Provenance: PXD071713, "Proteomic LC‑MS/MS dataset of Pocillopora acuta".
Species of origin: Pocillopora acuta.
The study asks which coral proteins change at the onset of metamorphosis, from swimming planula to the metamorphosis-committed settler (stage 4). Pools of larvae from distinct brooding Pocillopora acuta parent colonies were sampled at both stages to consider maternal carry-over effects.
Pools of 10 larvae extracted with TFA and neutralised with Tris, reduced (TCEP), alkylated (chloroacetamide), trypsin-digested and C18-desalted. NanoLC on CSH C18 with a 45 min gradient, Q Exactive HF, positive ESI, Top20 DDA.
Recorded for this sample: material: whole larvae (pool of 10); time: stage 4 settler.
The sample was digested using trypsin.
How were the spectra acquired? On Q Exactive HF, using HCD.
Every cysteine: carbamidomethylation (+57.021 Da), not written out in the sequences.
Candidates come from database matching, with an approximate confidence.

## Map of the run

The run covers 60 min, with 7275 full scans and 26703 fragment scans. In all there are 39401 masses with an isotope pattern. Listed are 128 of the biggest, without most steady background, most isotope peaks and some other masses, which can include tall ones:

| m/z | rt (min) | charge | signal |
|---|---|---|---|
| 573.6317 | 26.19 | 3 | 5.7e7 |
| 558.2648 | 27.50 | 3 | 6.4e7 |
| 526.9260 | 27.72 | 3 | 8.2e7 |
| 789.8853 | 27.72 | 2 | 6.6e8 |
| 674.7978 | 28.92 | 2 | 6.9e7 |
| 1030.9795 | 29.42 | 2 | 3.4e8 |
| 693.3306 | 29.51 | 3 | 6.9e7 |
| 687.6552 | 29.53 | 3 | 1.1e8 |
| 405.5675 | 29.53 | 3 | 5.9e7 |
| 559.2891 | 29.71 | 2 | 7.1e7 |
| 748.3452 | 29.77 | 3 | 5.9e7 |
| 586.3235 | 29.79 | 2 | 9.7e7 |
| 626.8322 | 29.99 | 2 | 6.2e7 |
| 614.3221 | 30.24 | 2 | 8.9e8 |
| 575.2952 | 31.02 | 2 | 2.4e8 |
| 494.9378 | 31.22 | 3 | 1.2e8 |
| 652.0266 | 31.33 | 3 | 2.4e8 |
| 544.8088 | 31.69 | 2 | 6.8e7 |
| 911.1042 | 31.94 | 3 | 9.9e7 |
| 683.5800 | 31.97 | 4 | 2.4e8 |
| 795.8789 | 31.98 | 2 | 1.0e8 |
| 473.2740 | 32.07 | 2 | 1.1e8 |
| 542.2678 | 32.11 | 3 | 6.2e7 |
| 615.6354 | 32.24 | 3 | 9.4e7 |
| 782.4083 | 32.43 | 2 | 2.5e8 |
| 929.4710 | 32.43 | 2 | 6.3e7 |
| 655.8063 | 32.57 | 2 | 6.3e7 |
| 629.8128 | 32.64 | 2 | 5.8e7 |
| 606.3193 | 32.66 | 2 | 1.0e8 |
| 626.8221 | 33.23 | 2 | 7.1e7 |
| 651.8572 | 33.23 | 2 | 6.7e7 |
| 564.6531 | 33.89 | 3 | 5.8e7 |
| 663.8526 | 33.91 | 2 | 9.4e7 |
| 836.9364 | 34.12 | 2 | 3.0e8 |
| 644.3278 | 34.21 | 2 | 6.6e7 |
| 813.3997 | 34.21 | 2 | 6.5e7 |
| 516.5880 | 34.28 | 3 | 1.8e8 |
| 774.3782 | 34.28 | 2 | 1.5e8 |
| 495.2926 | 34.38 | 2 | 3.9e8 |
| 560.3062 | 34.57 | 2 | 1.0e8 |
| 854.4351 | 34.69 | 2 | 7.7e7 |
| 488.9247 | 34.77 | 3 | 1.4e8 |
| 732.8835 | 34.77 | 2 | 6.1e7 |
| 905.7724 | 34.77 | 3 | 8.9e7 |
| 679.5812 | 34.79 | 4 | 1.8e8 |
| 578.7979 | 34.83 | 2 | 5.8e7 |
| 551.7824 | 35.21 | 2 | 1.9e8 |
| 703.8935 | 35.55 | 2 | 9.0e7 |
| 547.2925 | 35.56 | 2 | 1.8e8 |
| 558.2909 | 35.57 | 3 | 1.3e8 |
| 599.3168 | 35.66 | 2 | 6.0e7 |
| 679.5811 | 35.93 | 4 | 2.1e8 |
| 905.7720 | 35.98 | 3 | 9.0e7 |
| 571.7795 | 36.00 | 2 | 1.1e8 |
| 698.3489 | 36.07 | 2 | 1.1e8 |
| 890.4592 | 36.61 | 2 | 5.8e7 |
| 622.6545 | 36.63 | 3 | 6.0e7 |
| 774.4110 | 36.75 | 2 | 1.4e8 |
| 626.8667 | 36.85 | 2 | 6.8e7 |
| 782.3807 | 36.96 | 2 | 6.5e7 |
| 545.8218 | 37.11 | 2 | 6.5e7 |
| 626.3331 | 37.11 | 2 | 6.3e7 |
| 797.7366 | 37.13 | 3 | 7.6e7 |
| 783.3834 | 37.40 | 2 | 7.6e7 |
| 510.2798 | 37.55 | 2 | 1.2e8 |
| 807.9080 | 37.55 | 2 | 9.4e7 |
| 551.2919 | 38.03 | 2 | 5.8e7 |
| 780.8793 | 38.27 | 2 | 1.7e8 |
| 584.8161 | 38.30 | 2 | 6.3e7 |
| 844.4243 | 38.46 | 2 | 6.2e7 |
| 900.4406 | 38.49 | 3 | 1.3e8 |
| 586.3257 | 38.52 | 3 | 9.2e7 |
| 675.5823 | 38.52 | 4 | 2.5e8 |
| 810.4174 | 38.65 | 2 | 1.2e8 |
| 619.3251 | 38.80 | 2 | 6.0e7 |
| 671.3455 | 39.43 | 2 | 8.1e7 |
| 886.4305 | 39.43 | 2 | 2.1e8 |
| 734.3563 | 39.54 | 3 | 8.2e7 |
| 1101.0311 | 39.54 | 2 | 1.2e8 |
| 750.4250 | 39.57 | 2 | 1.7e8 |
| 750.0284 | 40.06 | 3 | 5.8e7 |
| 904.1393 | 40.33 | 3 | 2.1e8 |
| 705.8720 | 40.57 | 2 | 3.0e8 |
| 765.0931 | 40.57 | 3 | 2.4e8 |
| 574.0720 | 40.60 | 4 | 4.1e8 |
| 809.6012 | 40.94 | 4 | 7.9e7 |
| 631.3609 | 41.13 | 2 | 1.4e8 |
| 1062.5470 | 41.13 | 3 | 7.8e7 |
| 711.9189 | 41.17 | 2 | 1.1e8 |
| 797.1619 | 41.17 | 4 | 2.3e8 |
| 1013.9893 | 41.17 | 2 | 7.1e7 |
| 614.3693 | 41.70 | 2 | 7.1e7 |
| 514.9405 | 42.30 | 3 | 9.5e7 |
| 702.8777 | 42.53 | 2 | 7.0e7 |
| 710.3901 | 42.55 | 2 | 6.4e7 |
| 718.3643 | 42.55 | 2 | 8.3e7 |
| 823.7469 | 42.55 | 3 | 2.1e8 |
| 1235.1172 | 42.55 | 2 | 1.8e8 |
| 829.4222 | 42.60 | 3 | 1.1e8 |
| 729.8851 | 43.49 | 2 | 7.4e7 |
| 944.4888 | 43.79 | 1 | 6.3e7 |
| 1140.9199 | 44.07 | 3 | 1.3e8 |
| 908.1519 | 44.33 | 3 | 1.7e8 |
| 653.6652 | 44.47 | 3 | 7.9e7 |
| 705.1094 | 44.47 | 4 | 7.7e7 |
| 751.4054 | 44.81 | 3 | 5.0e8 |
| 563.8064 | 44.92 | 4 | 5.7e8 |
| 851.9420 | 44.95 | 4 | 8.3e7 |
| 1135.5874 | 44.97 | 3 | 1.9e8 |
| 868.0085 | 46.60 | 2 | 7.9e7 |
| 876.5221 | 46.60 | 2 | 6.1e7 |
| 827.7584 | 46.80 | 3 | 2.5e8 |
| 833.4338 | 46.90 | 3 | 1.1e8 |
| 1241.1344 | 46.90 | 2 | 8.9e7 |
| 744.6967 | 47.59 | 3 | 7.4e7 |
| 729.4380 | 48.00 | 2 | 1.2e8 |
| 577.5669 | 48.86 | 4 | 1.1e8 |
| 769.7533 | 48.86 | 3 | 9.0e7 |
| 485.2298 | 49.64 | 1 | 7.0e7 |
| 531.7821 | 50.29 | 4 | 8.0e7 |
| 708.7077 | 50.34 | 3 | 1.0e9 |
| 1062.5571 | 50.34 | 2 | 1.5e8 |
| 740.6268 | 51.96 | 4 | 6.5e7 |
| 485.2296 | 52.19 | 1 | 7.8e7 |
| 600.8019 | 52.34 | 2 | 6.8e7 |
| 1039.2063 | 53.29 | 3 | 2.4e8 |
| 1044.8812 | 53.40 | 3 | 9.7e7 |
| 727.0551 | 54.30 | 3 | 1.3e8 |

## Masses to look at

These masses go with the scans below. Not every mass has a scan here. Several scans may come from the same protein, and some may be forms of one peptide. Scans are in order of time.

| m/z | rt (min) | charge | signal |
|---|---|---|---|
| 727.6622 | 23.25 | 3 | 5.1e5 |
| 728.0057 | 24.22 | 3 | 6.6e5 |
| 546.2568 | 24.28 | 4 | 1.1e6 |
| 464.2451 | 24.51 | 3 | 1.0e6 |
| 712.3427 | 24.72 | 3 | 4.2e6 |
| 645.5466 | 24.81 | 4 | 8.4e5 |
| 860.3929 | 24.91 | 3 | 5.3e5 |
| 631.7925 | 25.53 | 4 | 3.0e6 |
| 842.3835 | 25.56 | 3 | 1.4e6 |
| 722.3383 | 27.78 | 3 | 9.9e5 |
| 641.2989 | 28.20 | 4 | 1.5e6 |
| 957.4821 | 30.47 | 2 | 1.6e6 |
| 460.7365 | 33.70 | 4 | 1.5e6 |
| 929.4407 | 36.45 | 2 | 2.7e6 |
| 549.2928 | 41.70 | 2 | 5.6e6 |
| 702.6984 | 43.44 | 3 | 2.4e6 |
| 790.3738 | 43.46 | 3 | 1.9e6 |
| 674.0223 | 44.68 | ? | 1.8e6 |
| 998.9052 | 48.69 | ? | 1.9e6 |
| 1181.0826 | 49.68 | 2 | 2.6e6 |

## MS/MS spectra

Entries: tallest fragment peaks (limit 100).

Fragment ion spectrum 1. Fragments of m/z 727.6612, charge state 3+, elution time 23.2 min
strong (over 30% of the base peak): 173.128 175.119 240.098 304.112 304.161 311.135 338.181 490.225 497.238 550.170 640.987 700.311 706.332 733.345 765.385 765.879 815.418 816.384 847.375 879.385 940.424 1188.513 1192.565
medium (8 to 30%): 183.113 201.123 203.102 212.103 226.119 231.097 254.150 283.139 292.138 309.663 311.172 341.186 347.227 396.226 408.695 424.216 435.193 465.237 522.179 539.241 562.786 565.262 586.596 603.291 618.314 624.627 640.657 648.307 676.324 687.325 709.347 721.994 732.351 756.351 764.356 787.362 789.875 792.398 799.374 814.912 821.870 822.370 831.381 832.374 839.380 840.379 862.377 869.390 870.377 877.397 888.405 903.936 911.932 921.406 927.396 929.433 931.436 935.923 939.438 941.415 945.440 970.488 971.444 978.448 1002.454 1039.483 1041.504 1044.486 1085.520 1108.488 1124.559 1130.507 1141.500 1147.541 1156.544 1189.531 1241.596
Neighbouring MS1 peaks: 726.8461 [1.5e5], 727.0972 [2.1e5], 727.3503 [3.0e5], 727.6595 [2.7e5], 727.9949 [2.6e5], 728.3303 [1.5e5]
Rank 1: [-17.0265]-QQALDDKYQDLM[+15.9949]DKGEER 99%
Source protein: Spectrin alpha chain (PMEA_00020439, A0AAU9XBG0, Pocillopora meandrina)
Assignments:
ion	m/z
y1	175.12
a2	212.10
b2	240.10
a3	283.14
y2	304.16
y5^2	309.66
b3	311.14
a4	396.23
b4	424.22
y8-64^2	465.24
y4	490.23
y8^2	497.24
b5	539.24
y5	618.31
y11^2	700.31
precursor-64^3	706.33
precursor-17^3	721.99
y6	733.35
y12^2	764.36
y13-64^2	789.88
y7-64	816.38
y13^2	821.87
y7-18	862.38
y14-18^2	870.38
y14^2	879.39
y15^2	935.92
b8	945.44
y16^2	971.44
y9	1108.49
b10	1188.51

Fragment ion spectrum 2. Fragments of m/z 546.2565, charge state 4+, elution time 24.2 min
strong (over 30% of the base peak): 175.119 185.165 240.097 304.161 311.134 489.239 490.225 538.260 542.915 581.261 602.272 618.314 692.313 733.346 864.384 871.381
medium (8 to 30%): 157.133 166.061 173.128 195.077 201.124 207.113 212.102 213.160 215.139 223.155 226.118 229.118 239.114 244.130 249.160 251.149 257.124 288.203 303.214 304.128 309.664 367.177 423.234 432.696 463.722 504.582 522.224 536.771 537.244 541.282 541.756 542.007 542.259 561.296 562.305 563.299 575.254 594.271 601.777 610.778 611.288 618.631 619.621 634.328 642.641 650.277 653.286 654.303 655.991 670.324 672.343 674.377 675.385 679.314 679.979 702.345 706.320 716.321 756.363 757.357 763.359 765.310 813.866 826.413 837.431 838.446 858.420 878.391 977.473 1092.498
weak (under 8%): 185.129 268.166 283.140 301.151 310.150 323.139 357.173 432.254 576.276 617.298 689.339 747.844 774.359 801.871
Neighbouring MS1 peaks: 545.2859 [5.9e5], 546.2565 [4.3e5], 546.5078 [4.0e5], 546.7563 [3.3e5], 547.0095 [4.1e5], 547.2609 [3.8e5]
Compared with scan 1, the neutral mass is about 1.04 Da heavier. Recurring here: that scan's y1, y2, y4, y5, y5^2 and y6.
Rank 1: QQALDDKYQDLMDKGEER 99%
Source protein: Spectrin alpha chain (PMEA_00020439, A0AAU9XBG0, Pocillopora meandrina)
Assignments:
ion	m/z
AL-28 internal	157.13
y1	175.12
AL internal	185.13
LD-28 internal	201.12
LD internal	229.12
b2-18	239.11
b2-17	240.10
DK internal	244.13
b2	257.12
y5-17^2	301.15
y2	304.16
y5^2	309.66
b3-18	310.15
b3-17	311.13
QDL internal	357.17
y6^2	367.18
b4-18	423.23
y7^2	432.70
y8^2	489.24
y4	490.23
y12^3	504.58
b9-17^2	537.24
b5-18	538.26
precursor-18^4	541.76
precursor-17^4	542.01
precursor-17^4 M+1	542.26
y13^3	542.92
y14^3	581.26
b10-18^2	594.27
y10-18^2	601.78
y10-17^2	602.27
y10^2	610.78
y5	618.31
y16^3	642.64
b6-18	653.29
y11^2	692.31
y6-17	716.32
y6	733.35
y12-17^2	747.84
y12^2	756.36
y13^2	813.87
y7	864.38
y14^2	871.38
y8	977.47
y9	1092.50

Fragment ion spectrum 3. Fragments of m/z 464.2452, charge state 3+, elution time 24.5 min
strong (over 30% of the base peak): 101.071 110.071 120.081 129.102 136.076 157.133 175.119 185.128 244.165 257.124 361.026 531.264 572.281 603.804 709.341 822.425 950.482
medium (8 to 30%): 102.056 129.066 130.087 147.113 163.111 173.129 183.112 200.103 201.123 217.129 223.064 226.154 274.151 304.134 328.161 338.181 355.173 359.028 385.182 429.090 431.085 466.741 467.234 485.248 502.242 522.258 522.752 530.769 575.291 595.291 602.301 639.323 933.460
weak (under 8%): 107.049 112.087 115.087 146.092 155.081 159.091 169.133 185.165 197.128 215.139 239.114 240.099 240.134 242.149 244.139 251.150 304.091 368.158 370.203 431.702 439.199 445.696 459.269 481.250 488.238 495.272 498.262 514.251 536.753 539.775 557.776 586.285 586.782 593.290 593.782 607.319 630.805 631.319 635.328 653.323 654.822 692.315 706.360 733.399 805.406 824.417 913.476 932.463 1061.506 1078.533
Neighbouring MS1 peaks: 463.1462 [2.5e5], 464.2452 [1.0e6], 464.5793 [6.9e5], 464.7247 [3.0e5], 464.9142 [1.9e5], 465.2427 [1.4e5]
Rank 1: LAGAQQIHSFYR 99%
Source protein: Spectrin alpha chain (PMEA_00020439, A0AAU9XBG0, Pocillopora meandrina)
Assignments:
ion	m/z
Imm-Q	101.07
Imm-H	110.07
Imm-R-17	112.09
Imm-F	120.08
AG internal	129.07
Imm-Y	136.08
a2	157.13
y1	175.12
b2	185.13
AQ internal	200.10
b3	242.15
IH internal	251.15
QQ internal	257.12
AQQ internal	328.16
y2	338.18
y5^2	355.17
GAQQ internal	385.18
y7-18^2	466.74
y7-17^2	467.23
y3	485.25
y8-18^2	530.77
y8-17^2	531.26
y8^2	539.78
y4	572.28
y9^2	575.29
y10-17^2	595.29
y10^2	603.80
y11-17^2	630.81
y11^2	639.32
y5-17	692.32
y5	709.34
y6	822.43
y7-18	932.46
y7-17	933.46
y7	950.48
y8-17	1061.51
y8	1078.53

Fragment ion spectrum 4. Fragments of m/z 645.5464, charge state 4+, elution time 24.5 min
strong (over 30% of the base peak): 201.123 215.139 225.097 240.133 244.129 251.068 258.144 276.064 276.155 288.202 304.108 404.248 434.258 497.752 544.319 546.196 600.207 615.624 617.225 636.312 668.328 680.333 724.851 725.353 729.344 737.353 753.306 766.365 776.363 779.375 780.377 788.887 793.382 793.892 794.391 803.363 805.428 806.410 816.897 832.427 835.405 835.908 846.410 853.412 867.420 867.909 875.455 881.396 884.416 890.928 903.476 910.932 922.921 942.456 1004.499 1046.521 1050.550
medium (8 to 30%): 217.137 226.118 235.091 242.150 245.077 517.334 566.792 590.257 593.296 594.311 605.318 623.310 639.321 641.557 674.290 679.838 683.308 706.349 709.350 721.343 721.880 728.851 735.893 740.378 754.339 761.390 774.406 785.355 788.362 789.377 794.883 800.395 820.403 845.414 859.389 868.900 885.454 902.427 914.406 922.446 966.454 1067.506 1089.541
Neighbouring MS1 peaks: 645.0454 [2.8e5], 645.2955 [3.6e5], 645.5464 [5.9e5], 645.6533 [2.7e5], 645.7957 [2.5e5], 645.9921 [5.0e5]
Rank 1: AVCDNGVQM[+15.9949]IDNGHFAADEIKEK picked at isotope +2 55%; alternatively AVCDN[+0.9840]GVQM[+15.9949]IDNGHFAADEIKEK picked at isotope +1 30%; alternatively AVCDNGVQ[+0.9840]M[+15.9949]IDNGHFAADEIKEK picked at isotope +1 10%
The 1 Da shift has two readings: isotope or deamidation.
Source protein: Spectrin alpha chain (PMEA_00020439, A0AAU9XBG0, Pocillopora meandrina)
Assignments (top candidate):
ion	m/z
y2-18	258.14
y2	276.16
y3	404.25
y4	517.33
y10^2	594.31
b6-17	600.21
b6	617.23
y12^2	679.84
y12^2 M+1	680.33
y13-17^2	728.85
y13^2	737.35
y6	761.39
y14^2	793.89
y14^2 M+1	794.39
y7	832.43
y15^2	867.42
y8-18	885.45
y8	903.48
y16-18^2	922.45
y16-17^2	922.92
y9	1050.55

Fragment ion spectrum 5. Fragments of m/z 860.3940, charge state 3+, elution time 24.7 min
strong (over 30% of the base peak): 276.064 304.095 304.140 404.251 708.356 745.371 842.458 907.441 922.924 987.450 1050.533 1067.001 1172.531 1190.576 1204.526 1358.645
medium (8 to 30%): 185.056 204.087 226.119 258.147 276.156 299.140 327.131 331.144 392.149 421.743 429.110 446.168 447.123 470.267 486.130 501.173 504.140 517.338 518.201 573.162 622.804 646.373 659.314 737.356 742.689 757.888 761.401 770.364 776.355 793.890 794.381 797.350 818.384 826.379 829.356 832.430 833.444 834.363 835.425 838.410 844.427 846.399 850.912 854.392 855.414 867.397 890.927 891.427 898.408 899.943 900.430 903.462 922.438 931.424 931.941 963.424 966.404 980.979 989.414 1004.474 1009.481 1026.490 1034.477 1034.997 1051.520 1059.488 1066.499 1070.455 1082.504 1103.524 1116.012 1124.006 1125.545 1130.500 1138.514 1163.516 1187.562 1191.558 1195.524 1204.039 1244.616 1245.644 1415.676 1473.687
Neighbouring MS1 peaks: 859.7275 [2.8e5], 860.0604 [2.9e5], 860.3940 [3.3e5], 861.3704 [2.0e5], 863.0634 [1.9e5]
Rank 1: AVCDN[+0.9840]GVQM[+15.9949]IDNGHFAADEIKEK picked at isotope +1 50%; alternatively AVCDNGVQM[+15.9949]IDNGHFAADEIKEK picked at isotope +2 40%
The 1 Da shift has two readings: isotope or deamidation.
Source protein: Spectrin alpha chain (PMEA_00020439, A0AAU9XBG0, Pocillopora meandrina)
Assignments (top candidate):
ion	m/z
y2-18	258.15
y2	276.16
b3	331.14
y3	404.25
b4	446.17
y4	517.34
y5	646.37
y13^2	737.36
y6	761.40
y14^2	793.89
b15-18^2	829.36
y7	832.43
precursor-17^3	854.39
y15^2	867.40
y8	903.46
y16-18^2	922.44
y16-17^2	922.92
y16^2	931.42
y17^2	980.98
y18^2	1009.48
y19-64^2	1035.00
y9	1050.53
y19^2	1067.00
y20-17^2	1116.01
y21-64^2	1172.53
y21-18^2	1195.52
y21^2	1204.53
y11	1244.62
y12	1358.65
y13	1473.69

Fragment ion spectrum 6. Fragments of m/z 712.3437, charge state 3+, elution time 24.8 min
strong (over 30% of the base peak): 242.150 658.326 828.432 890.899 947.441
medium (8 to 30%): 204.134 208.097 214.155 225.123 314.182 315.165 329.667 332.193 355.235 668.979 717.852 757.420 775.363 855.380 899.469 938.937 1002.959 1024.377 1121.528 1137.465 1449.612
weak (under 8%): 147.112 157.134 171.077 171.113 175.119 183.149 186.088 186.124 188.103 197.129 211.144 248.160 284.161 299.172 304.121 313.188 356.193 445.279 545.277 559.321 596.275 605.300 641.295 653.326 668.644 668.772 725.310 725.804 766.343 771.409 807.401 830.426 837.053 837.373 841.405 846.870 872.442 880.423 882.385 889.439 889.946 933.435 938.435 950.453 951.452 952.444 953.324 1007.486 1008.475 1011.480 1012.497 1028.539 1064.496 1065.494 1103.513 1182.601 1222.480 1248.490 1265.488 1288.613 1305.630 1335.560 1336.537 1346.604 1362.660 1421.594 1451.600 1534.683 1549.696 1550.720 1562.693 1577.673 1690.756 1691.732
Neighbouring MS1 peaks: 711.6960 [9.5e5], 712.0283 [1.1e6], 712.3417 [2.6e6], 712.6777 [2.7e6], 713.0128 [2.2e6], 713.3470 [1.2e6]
Rank 1: LQIACDENYRDPTNLQGK 99%
Source protein: Spectrin alpha chain (PMEA_00020439, A0AAU9XBG0, Pocillopora meandrina)
Assignments:
ion	m/z
y1	147.11
QG internal	186.09
y2-18	186.12
y2	204.13
a2	214.16
b2-17	225.12
b2	242.15
LQG internal	299.17
QIA internal	313.19
y3-18	314.18
y3-17	315.17
y3	332.19
b3	355.24
NLQ internal	356.19
y4	445.28
y5	559.32
y11^2	653.33
y12^2	717.85
y7	757.42
y13^2	775.36
b14-17^2	837.37
y14-17^2	846.87
y14^2	855.38
y8	872.44
y15-17^2	882.39
y15^2	890.90
y16-18^2	938.44
y16-17^2	938.94
y16^2	947.44
y17-17^2	1002.96
y17^2	1011.48
y9	1028.54
y11-17	1288.61
y11	1305.63
y13	1549.70
b14	1690.76
y14-18	1691.73

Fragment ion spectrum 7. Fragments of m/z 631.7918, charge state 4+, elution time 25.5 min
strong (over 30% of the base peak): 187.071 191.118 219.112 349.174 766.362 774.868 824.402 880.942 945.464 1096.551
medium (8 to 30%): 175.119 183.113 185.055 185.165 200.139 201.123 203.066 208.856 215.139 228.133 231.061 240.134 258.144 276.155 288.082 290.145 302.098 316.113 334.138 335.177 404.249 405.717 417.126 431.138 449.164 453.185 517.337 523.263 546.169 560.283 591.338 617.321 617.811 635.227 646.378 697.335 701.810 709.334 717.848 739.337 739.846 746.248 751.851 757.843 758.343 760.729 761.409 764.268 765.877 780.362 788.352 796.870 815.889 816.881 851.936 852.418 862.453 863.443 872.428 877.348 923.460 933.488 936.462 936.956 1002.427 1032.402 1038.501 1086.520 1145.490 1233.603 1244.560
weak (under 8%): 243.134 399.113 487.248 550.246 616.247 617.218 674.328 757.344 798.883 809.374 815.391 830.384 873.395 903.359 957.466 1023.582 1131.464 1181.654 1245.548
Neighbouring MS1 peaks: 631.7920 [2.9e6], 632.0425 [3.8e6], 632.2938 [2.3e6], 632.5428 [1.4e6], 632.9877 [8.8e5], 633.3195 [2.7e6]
Rank 1: FADDGEELVNSNHYATDEIKEK 99%
Source protein: Spectrin alpha chain (PMEA_00020439, A0AAU9XBG0, Pocillopora meandrina)
Assignments:
ion	m/z
AD internal	187.07
a2	191.12
DD-28 internal	203.07
EL-28 internal	215.14
b2	219.11
DD internal	231.06
EL internal	243.13
y2-18	258.14
y2	276.16
DDG internal	288.08
ADD internal	302.10
GEE internal	316.11
b3	334.14
y3	404.25
DDGE internal	417.13
DGEE internal	431.14
b4	449.16
NSNH internal	453.19
y4	517.34
b6-18	617.22
b6	635.23
y5	646.38
y11^2	674.33
y12-17^2	709.33
y12^2	717.85
b7-18	746.25
y6	761.41
b7	764.27
y13-17^2	766.36
y13^2	774.87
y14-18^2	815.39
y14-17^2	815.89
y14^2	824.40
y7	862.45
y15-17^2	872.43
b8	877.35
y15^2	880.94
y8	933.49
y16-18^2	936.46
y16-17^2	936.96
y16^2	945.46
y18^2	1038.50
y9	1096.55
y10	1233.60

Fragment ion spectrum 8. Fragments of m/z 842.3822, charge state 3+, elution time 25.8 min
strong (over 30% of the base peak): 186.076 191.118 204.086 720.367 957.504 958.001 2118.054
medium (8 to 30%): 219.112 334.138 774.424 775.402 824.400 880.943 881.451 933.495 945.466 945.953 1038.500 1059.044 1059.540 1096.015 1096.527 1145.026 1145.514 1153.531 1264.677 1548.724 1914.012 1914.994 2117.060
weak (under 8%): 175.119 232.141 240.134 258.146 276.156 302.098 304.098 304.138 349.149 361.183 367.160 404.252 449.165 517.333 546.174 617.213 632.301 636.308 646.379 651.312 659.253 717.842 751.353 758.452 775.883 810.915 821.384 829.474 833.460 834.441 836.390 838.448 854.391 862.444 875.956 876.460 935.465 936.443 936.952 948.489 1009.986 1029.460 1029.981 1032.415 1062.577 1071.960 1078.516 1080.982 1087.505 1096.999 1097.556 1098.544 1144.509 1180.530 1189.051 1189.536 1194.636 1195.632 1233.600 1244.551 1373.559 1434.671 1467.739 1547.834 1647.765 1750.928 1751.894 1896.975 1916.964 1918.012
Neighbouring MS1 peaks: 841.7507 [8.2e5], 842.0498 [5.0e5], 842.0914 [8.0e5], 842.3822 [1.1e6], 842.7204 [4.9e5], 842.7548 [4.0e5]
Rank 1: FADDGEELVNSNHYATDEIKEK picked at isotope +1 99%
Source protein: Spectrin alpha chain (PMEA_00020439, A0AAU9XBG0, Pocillopora meandrina)
Assignments:
ion	m/z
a2	191.12
b2	219.11
y2-18	258.15
y2	276.16
ADD internal	302.10
b3	334.14
y3	404.25
b4	449.17
y4	517.33
b6-18	617.21
y5	646.38
y12^2	717.84
y14^2	824.40
precursor-17^3	836.39
y7	862.44
y15^2	880.94
y15^2 M+1	881.45
y8	933.50
y16-18^2	936.44
y16-17^2	936.95
y16^2	945.47
y17^2	1009.99
y18-17^2	1029.98
y18^2	1038.50
y19-17^2	1087.51
y19^2	1096.02
y20-18^2	1144.51
y20-17^2	1145.03
y20^2	1153.53
b21-18^2	1180.53
y21^2	1189.05
b21^2	1189.54
y10	1233.60
y12	1434.67
y13	1548.72
y14	1647.77

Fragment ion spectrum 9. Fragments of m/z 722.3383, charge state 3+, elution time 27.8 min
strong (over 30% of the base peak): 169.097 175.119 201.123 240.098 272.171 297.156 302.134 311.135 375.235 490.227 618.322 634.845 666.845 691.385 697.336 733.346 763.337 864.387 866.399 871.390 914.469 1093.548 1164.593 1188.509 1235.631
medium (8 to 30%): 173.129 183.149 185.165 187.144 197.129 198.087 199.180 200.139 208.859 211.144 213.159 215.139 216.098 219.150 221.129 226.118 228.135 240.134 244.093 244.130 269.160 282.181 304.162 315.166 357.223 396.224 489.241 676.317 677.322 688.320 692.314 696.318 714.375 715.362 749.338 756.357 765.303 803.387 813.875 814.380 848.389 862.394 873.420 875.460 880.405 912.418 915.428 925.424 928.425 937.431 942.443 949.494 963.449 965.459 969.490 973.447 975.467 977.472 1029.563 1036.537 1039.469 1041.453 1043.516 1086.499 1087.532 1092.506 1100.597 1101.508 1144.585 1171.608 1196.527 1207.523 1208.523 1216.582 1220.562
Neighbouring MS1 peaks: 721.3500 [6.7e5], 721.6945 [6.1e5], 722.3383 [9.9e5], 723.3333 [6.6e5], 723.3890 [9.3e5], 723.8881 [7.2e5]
Relative to scan 1, this peptide measures about 15.97 Da lighter. Recurring here: scan 1's b2, b3, b10, y1, y2, y4, y5 and y6. Moved by the same mass, divided by the ion's charge: that scan's y8^2 to 489.24, y9 to 1092.51, y11^2 to 692.31, y12^2 to 756.36, y13^2 to 813.88.
Rank 1: [-17.0265]-QQALDDKYQDLMDKGEER 90%
Source protein: Spectrin alpha chain (PMEA_00020439, A0AAU9XBG0, Pocillopora meandrina)
Assignments:
ion	m/z
y1	175.12
b2	240.10
KGE-18 internal	297.16
y2	304.16
b3	311.14
KGE internal	315.17
y8^2	489.24
y4	490.23
y5	618.32
y11^2	692.31
y6	733.35
y12^2	756.36
y13^2	813.88
y13^2 M+1	814.38
y7	864.39
y14^2	871.39
y16^2	963.45
y8	977.47
y9	1092.51
b10	1188.51
y10	1220.56

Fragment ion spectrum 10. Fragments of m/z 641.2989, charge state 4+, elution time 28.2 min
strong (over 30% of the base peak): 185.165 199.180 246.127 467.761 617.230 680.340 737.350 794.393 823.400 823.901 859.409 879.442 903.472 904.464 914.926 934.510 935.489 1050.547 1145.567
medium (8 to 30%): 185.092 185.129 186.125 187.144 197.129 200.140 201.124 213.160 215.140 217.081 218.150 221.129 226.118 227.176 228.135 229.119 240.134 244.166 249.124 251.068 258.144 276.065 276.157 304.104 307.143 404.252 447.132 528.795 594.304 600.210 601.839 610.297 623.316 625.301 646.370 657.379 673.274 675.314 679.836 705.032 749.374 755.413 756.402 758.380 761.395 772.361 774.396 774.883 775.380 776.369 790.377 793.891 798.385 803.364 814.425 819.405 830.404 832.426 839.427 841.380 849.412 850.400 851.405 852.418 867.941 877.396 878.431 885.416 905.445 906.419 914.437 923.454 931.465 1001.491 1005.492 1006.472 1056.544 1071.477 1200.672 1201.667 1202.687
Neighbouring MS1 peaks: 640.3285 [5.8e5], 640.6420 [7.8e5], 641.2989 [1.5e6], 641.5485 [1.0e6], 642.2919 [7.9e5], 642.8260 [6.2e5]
Rank 1: AVCDNGVQMIDNGHFAADEIKEK picked at isotope +1 98%
Source protein: Spectrin alpha chain (PMEA_00020439, A0AAU9XBG0, Pocillopora meandrina)
Assignments:
ion	m/z
y2-18	258.14
y2	276.16
y3	404.25
y10^2	594.30
b6-17	600.21
b6	617.23
y5	646.37
y12^2	679.84
y12^2 M+1	680.34
y13^2	737.35
y6	761.40
y14^2	793.89
y14^2 M+1	794.39
y7-18	814.43
y7	832.43
y15-18^2	850.40
y15^2	859.41
y8	903.47
y16-18^2	914.44
y16-17^2	914.93
y16^2	923.45
y18^2	1001.49
y9	1050.55
b10-17	1071.48

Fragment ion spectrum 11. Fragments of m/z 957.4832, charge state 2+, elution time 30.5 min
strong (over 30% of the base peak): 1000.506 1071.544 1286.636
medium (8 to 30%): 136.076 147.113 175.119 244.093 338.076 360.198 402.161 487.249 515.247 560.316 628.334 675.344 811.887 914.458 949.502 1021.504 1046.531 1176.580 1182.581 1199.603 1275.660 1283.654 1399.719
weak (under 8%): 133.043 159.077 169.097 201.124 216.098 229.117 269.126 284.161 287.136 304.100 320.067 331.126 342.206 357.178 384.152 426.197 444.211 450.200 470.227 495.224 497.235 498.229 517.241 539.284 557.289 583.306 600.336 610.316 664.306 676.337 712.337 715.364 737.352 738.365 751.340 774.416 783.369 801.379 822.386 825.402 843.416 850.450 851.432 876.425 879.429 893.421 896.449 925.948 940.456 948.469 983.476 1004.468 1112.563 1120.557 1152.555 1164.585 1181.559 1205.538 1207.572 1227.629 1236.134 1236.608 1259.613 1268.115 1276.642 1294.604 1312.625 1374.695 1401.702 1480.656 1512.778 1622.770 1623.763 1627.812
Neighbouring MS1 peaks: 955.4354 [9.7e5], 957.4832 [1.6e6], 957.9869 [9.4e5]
Rank 1: ASQDLLSQAPEVDTVANR 99%
Source protein: Spectrin alpha chain (PMEA_00020439, A0AAU9XBG0, Pocillopora meandrina)
Assignments:
ion	m/z
b2	159.08
AP internal	169.10
y1	175.12
LS internal	201.12
SQ internal	216.10
DL internal	229.12
QD internal	244.09
b3-18	269.13
b3	287.14
SQD internal	331.13
DLL internal	342.21
QDL internal	357.18
y3	360.20
b4-18	384.15
b4	402.16
QAPE internal	426.20
SQDL internal	444.21
a5	487.25
b5-18	497.24
b5	515.25
y5	560.32
a6	600.34
b6-18	610.32
b6	628.33
y6	675.34
b7	715.36
y7	774.42
b8	843.42
b9-18	896.45
b9	914.46
precursor-18^2	948.47
y9-17	983.48
y9	1000.51
y10	1071.54
y11-17	1182.58
y11	1199.60
y12	1286.64
y13	1399.72

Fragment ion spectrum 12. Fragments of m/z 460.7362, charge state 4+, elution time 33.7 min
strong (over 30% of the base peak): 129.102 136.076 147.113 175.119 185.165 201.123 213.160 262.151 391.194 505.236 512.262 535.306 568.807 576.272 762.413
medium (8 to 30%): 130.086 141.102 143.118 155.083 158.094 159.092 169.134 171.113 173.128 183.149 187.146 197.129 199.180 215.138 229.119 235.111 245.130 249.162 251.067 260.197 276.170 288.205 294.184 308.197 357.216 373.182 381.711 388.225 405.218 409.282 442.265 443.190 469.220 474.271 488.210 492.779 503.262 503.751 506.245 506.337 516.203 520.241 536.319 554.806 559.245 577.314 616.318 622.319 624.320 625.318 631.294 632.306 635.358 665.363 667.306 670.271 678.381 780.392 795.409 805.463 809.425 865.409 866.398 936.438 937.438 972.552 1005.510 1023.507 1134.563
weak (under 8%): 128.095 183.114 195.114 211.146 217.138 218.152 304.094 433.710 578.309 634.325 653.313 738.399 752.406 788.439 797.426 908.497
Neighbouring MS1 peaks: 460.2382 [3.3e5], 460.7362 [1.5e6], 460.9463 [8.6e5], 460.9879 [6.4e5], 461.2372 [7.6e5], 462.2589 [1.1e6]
Rank 1: KFEDFLKDIQANESR 99%
Source protein: Spectrin alpha chain (PMEA_00020439, A0AAU9XBG0, Pocillopora meandrina)
Assignments:
ion	m/z
y1-17	158.09
y1	175.12
y2	262.15
b2	276.17
LKD internal	357.22
y3-18	373.18
y3	391.19
b3	405.22
QANE internal	443.19
y4-17	488.21
b8-18^2	503.26
b8-17^2	503.75
y4	505.24
b8^2	512.26
b4	520.24
y5-17	559.25
b9^2	568.81
y5	576.27
y10-18^2	578.31
b10-17^2	624.32
b5	667.31
b6	780.39
b7	908.50
b8-18	1005.51
b8	1023.51
Looks chimeric with: IVVPPLPGDAFKK, 3+, precursor 460.95. Ions: y1 147.11, b2 213.16, b4 409.28, b5 506.34, y6 665.36, y7 762.41, y9 972.55

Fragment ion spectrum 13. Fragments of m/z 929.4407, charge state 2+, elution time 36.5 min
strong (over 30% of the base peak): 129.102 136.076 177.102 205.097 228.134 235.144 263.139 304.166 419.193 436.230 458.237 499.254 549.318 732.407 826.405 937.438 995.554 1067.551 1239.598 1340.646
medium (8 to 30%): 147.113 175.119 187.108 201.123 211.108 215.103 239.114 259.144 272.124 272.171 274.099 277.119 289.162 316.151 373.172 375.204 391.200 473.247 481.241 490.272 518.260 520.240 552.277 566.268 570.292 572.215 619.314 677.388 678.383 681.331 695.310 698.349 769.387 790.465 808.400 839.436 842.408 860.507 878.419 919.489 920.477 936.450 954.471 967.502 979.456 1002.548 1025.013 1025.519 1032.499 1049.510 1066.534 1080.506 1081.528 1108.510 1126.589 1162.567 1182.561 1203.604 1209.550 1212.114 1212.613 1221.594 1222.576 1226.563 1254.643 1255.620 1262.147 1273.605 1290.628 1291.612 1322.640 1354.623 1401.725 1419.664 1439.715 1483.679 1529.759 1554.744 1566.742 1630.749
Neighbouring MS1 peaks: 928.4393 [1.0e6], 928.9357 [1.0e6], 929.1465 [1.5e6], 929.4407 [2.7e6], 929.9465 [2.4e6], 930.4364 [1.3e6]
Rank 1: VQFEQCM[+15.9949]ELQLFNR 90%
Source protein: Spectrin alpha chain (PMEA_00020439, A0AAU9XBG0, Pocillopora meandrina)
Assignments:
ion	m/z
y1	175.12
b2-17	211.11
b2	228.13
y2	289.16
b3	375.20
y3	436.23
y4	549.32
y6	790.47
y7	919.49
y8-17	1049.51
y8	1066.53
y9-64	1162.57
y9-17	1209.55
y9	1226.56
y10-64	1290.63
y10	1354.62
y11-64	1419.66
y11	1483.68
y12-64	1566.74
y12	1630.75

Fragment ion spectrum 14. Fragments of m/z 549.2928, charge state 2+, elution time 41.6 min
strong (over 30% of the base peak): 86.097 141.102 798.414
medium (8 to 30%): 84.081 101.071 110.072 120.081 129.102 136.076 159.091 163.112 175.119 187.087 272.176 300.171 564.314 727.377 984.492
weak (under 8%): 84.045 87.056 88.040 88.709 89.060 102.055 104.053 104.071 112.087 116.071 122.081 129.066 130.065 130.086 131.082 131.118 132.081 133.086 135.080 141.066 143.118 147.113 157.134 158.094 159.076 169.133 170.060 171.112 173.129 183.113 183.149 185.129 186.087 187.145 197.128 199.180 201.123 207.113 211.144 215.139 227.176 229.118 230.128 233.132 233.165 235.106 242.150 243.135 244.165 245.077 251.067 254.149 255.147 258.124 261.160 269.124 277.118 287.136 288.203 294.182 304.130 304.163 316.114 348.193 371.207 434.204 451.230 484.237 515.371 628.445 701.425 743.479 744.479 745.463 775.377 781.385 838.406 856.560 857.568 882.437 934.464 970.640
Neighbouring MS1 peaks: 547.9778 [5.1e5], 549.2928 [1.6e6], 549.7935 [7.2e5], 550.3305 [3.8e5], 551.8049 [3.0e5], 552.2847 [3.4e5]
Rank 1: LWAYLFER 99%
Source protein: Spectrin alpha chain (PMEA_00020439, A0AAU9XBG0, Pocillopora meandrina)
Assignments:
ion	m/z
Imm-E-18	84.05
Imm-L/I	86.10
Imm-E	102.06
Imm-R-17	112.09
Imm-F	120.08
Imm-Y	136.08
y1-17	158.09
Imm-W	159.09
y1	175.12
AY-28 internal	207.11
WA-28 internal	230.13
LF-28 internal	233.17
AY internal	235.11
WA internal	258.12
LF internal	261.16
a2	272.18
FE internal	277.12
y2-17	287.14
b2	300.17
y2	304.16
AYL internal	348.19
b3	371.21
y3-17	434.20
y3	451.23
y7-17^2	484.24
y4	564.31
y5	727.38
y6-17	781.39
y6	798.41
y7	984.49

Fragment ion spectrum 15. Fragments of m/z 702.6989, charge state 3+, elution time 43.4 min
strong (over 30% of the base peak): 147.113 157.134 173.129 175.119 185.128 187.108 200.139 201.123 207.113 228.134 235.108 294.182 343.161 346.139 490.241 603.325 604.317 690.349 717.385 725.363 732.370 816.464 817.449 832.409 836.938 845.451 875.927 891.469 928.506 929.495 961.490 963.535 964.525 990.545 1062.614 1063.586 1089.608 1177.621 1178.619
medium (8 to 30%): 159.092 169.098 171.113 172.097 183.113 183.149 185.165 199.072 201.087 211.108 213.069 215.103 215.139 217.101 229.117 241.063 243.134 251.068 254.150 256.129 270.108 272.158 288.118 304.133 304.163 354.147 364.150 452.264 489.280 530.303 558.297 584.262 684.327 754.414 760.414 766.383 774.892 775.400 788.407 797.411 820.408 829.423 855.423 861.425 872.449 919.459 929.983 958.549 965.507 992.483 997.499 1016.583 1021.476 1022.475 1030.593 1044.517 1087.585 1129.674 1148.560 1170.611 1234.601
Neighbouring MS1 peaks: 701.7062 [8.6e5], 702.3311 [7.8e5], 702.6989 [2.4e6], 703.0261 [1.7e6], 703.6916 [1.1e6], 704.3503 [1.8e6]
Rank 1: LASLETEKM[+15.9949]ELLELWER 99%
Source protein: Spectrin alpha chain (PMEA_00020439, A0AAU9XBG0, Pocillopora meandrina)
Assignments:
ion	m/z
a2	157.13
Imm-W	159.09
y1	175.12
b2	185.13
b3-18	254.15
b3	272.16
y2	304.16
y3	490.24
y4	603.33
y5	732.37
y13-64^2	829.42
y6	845.45
y13^2	861.43
y7	958.55
y15^2	961.49
y8	1087.59
b10	1148.56
y9-64	1170.61
y9	1234.60
Looks chimeric with: FSEAPGDSNIVVHFAIEFK, 3+, precursor 703.02. Ions: y1 147.11, b2 235.11, y2 294.18, b3 364.15, y6 754.41, y7 891.47, y8 990.55, y9 1089.61

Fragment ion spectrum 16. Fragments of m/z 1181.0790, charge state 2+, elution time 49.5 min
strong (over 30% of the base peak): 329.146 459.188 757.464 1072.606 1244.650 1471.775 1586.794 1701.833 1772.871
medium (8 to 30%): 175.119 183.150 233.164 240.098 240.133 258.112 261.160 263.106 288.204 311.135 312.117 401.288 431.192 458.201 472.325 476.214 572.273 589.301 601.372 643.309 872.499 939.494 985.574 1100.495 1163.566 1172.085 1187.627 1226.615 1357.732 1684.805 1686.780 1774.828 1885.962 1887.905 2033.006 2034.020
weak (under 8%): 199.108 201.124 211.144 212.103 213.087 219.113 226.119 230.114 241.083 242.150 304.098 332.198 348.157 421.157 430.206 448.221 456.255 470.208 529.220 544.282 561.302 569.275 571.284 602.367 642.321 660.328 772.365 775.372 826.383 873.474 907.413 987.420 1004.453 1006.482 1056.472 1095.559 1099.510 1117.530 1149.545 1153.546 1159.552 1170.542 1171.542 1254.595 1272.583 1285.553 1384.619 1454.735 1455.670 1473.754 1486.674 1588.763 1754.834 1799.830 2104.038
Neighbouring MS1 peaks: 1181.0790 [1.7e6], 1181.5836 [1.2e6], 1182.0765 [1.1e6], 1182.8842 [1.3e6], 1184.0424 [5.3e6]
Rank 1: QEAFLADDNLGDSLDGVEALIR 99%
Source protein: Spectrin alpha chain (PMEA_00020439, A0AAU9XBG0, Pocillopora meandrina)
Assignments:
ion	m/z
y1	175.12
SL internal	201.12
AF internal	219.11
a2	230.11
FL-28 internal	233.16
b2-18	240.10
b2-17	241.08
b2	258.11
FL internal	261.16
y2	288.20
b3-18	311.14
b3-17	312.12
b3	329.15
AFL internal	332.20
EAF internal	348.16
y3	401.29
a4	448.22
b4-18	458.20
b4-17	459.19
y4	472.33
b4	476.21
a5	561.30
b5-18	571.28
b5-17	572.27
b5	589.30
y5	601.37
b6-18	642.32
b6-17	643.31
b6	660.33
y7	757.46
b7	775.37
y8	872.50
y9	985.57
b9-17	987.42
y10	1072.61
b10-18	1099.51
b10-17	1100.50
b10	1117.53
precursor-18^2	1172.09
y11	1187.63
y12	1244.65
y13	1357.73
y14-17	1454.74
y14	1471.78
y15	1586.79
y16-17	1684.81
y16	1701.83
y17-18	1754.83
y17	1772.87
y18	1885.96
y19	2033.01
y19 M+1	2034.02
y20	2104.04

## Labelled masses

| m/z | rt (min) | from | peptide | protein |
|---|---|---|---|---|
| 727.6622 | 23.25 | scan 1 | [-17.0265]-QQALDDKYQDLM[+15.9949]DKGEER | Spectrin alpha chain (A0AAU9XBG0) |
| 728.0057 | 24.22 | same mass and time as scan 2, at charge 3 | QQALDDKYQDLMDKGEER | Spectrin alpha chain (A0AAU9XBG0) |
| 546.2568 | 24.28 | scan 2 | QQALDDKYQDLMDKGEER | Spectrin alpha chain (A0AAU9XBG0) |
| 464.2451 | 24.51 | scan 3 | LAGAQQIHSFYR | Spectrin alpha chain (A0AAU9XBG0) |
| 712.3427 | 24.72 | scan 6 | LQIACDENYRDPTNLQGK | Spectrin alpha chain (A0AAU9XBG0) |
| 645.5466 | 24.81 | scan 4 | AVCDNGVQM[+15.9949]IDNGHFAADEIKEK picked at isotope +2 (uncertain) | Spectrin alpha chain (A0AAU9XBG0) |
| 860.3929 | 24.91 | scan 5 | AVCDN[+0.9840]GVQM[+15.9949]IDNGHFAADEIKEK picked at isotope +1 (uncertain) | Spectrin alpha chain (A0AAU9XBG0) |
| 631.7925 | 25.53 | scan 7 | FADDGEELVNSNHYATDEIKEK | Spectrin alpha chain (A0AAU9XBG0) |
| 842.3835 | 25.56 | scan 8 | FADDGEELVNSNHYATDEIKEK picked at isotope +1 | Spectrin alpha chain (A0AAU9XBG0) |
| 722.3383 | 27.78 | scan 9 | [-17.0265]-QQALDDKYQDLMDKGEER | Spectrin alpha chain (A0AAU9XBG0) |
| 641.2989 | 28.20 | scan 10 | AVCDNGVQMIDNGHFAADEIKEK picked at isotope +1 | Spectrin alpha chain (A0AAU9XBG0) |
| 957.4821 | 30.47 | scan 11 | ASQDLLSQAPEVDTVANR | Spectrin alpha chain (A0AAU9XBG0) |
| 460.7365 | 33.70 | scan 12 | KFEDFLKDIQANESR | Spectrin alpha chain (A0AAU9XBG0) |
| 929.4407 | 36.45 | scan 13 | VQFEQCM[+15.9949]ELQLFNR | Spectrin alpha chain (A0AAU9XBG0) |
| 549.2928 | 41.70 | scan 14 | LWAYLFER | Spectrin alpha chain (A0AAU9XBG0) |
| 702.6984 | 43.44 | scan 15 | LASLETEKM[+15.9949]ELLELWER | Spectrin alpha chain (A0AAU9XBG0) |
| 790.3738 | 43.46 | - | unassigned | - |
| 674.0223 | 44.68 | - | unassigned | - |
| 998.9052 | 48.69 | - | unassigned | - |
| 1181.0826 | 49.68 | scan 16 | QEAFLADDNLGDSLDGVEALIR | Spectrin alpha chain (A0AAU9XBG0) |

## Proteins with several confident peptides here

- Scans 1, 2, 3, 4, 5, 6, 7, 8, 9, 10, 11, 12, 13, 14, 15 and 16: 11 peptides of Spectrin alpha chain (PMEA_00020439, A0AAU9XBG0, Pocillopora meandrina). These scans cover residues 67-84, 193-207, 254-265, 423-461, 464-477, 489-510, 662-669, 845-867 and 1031-1066 of its 2415 residues.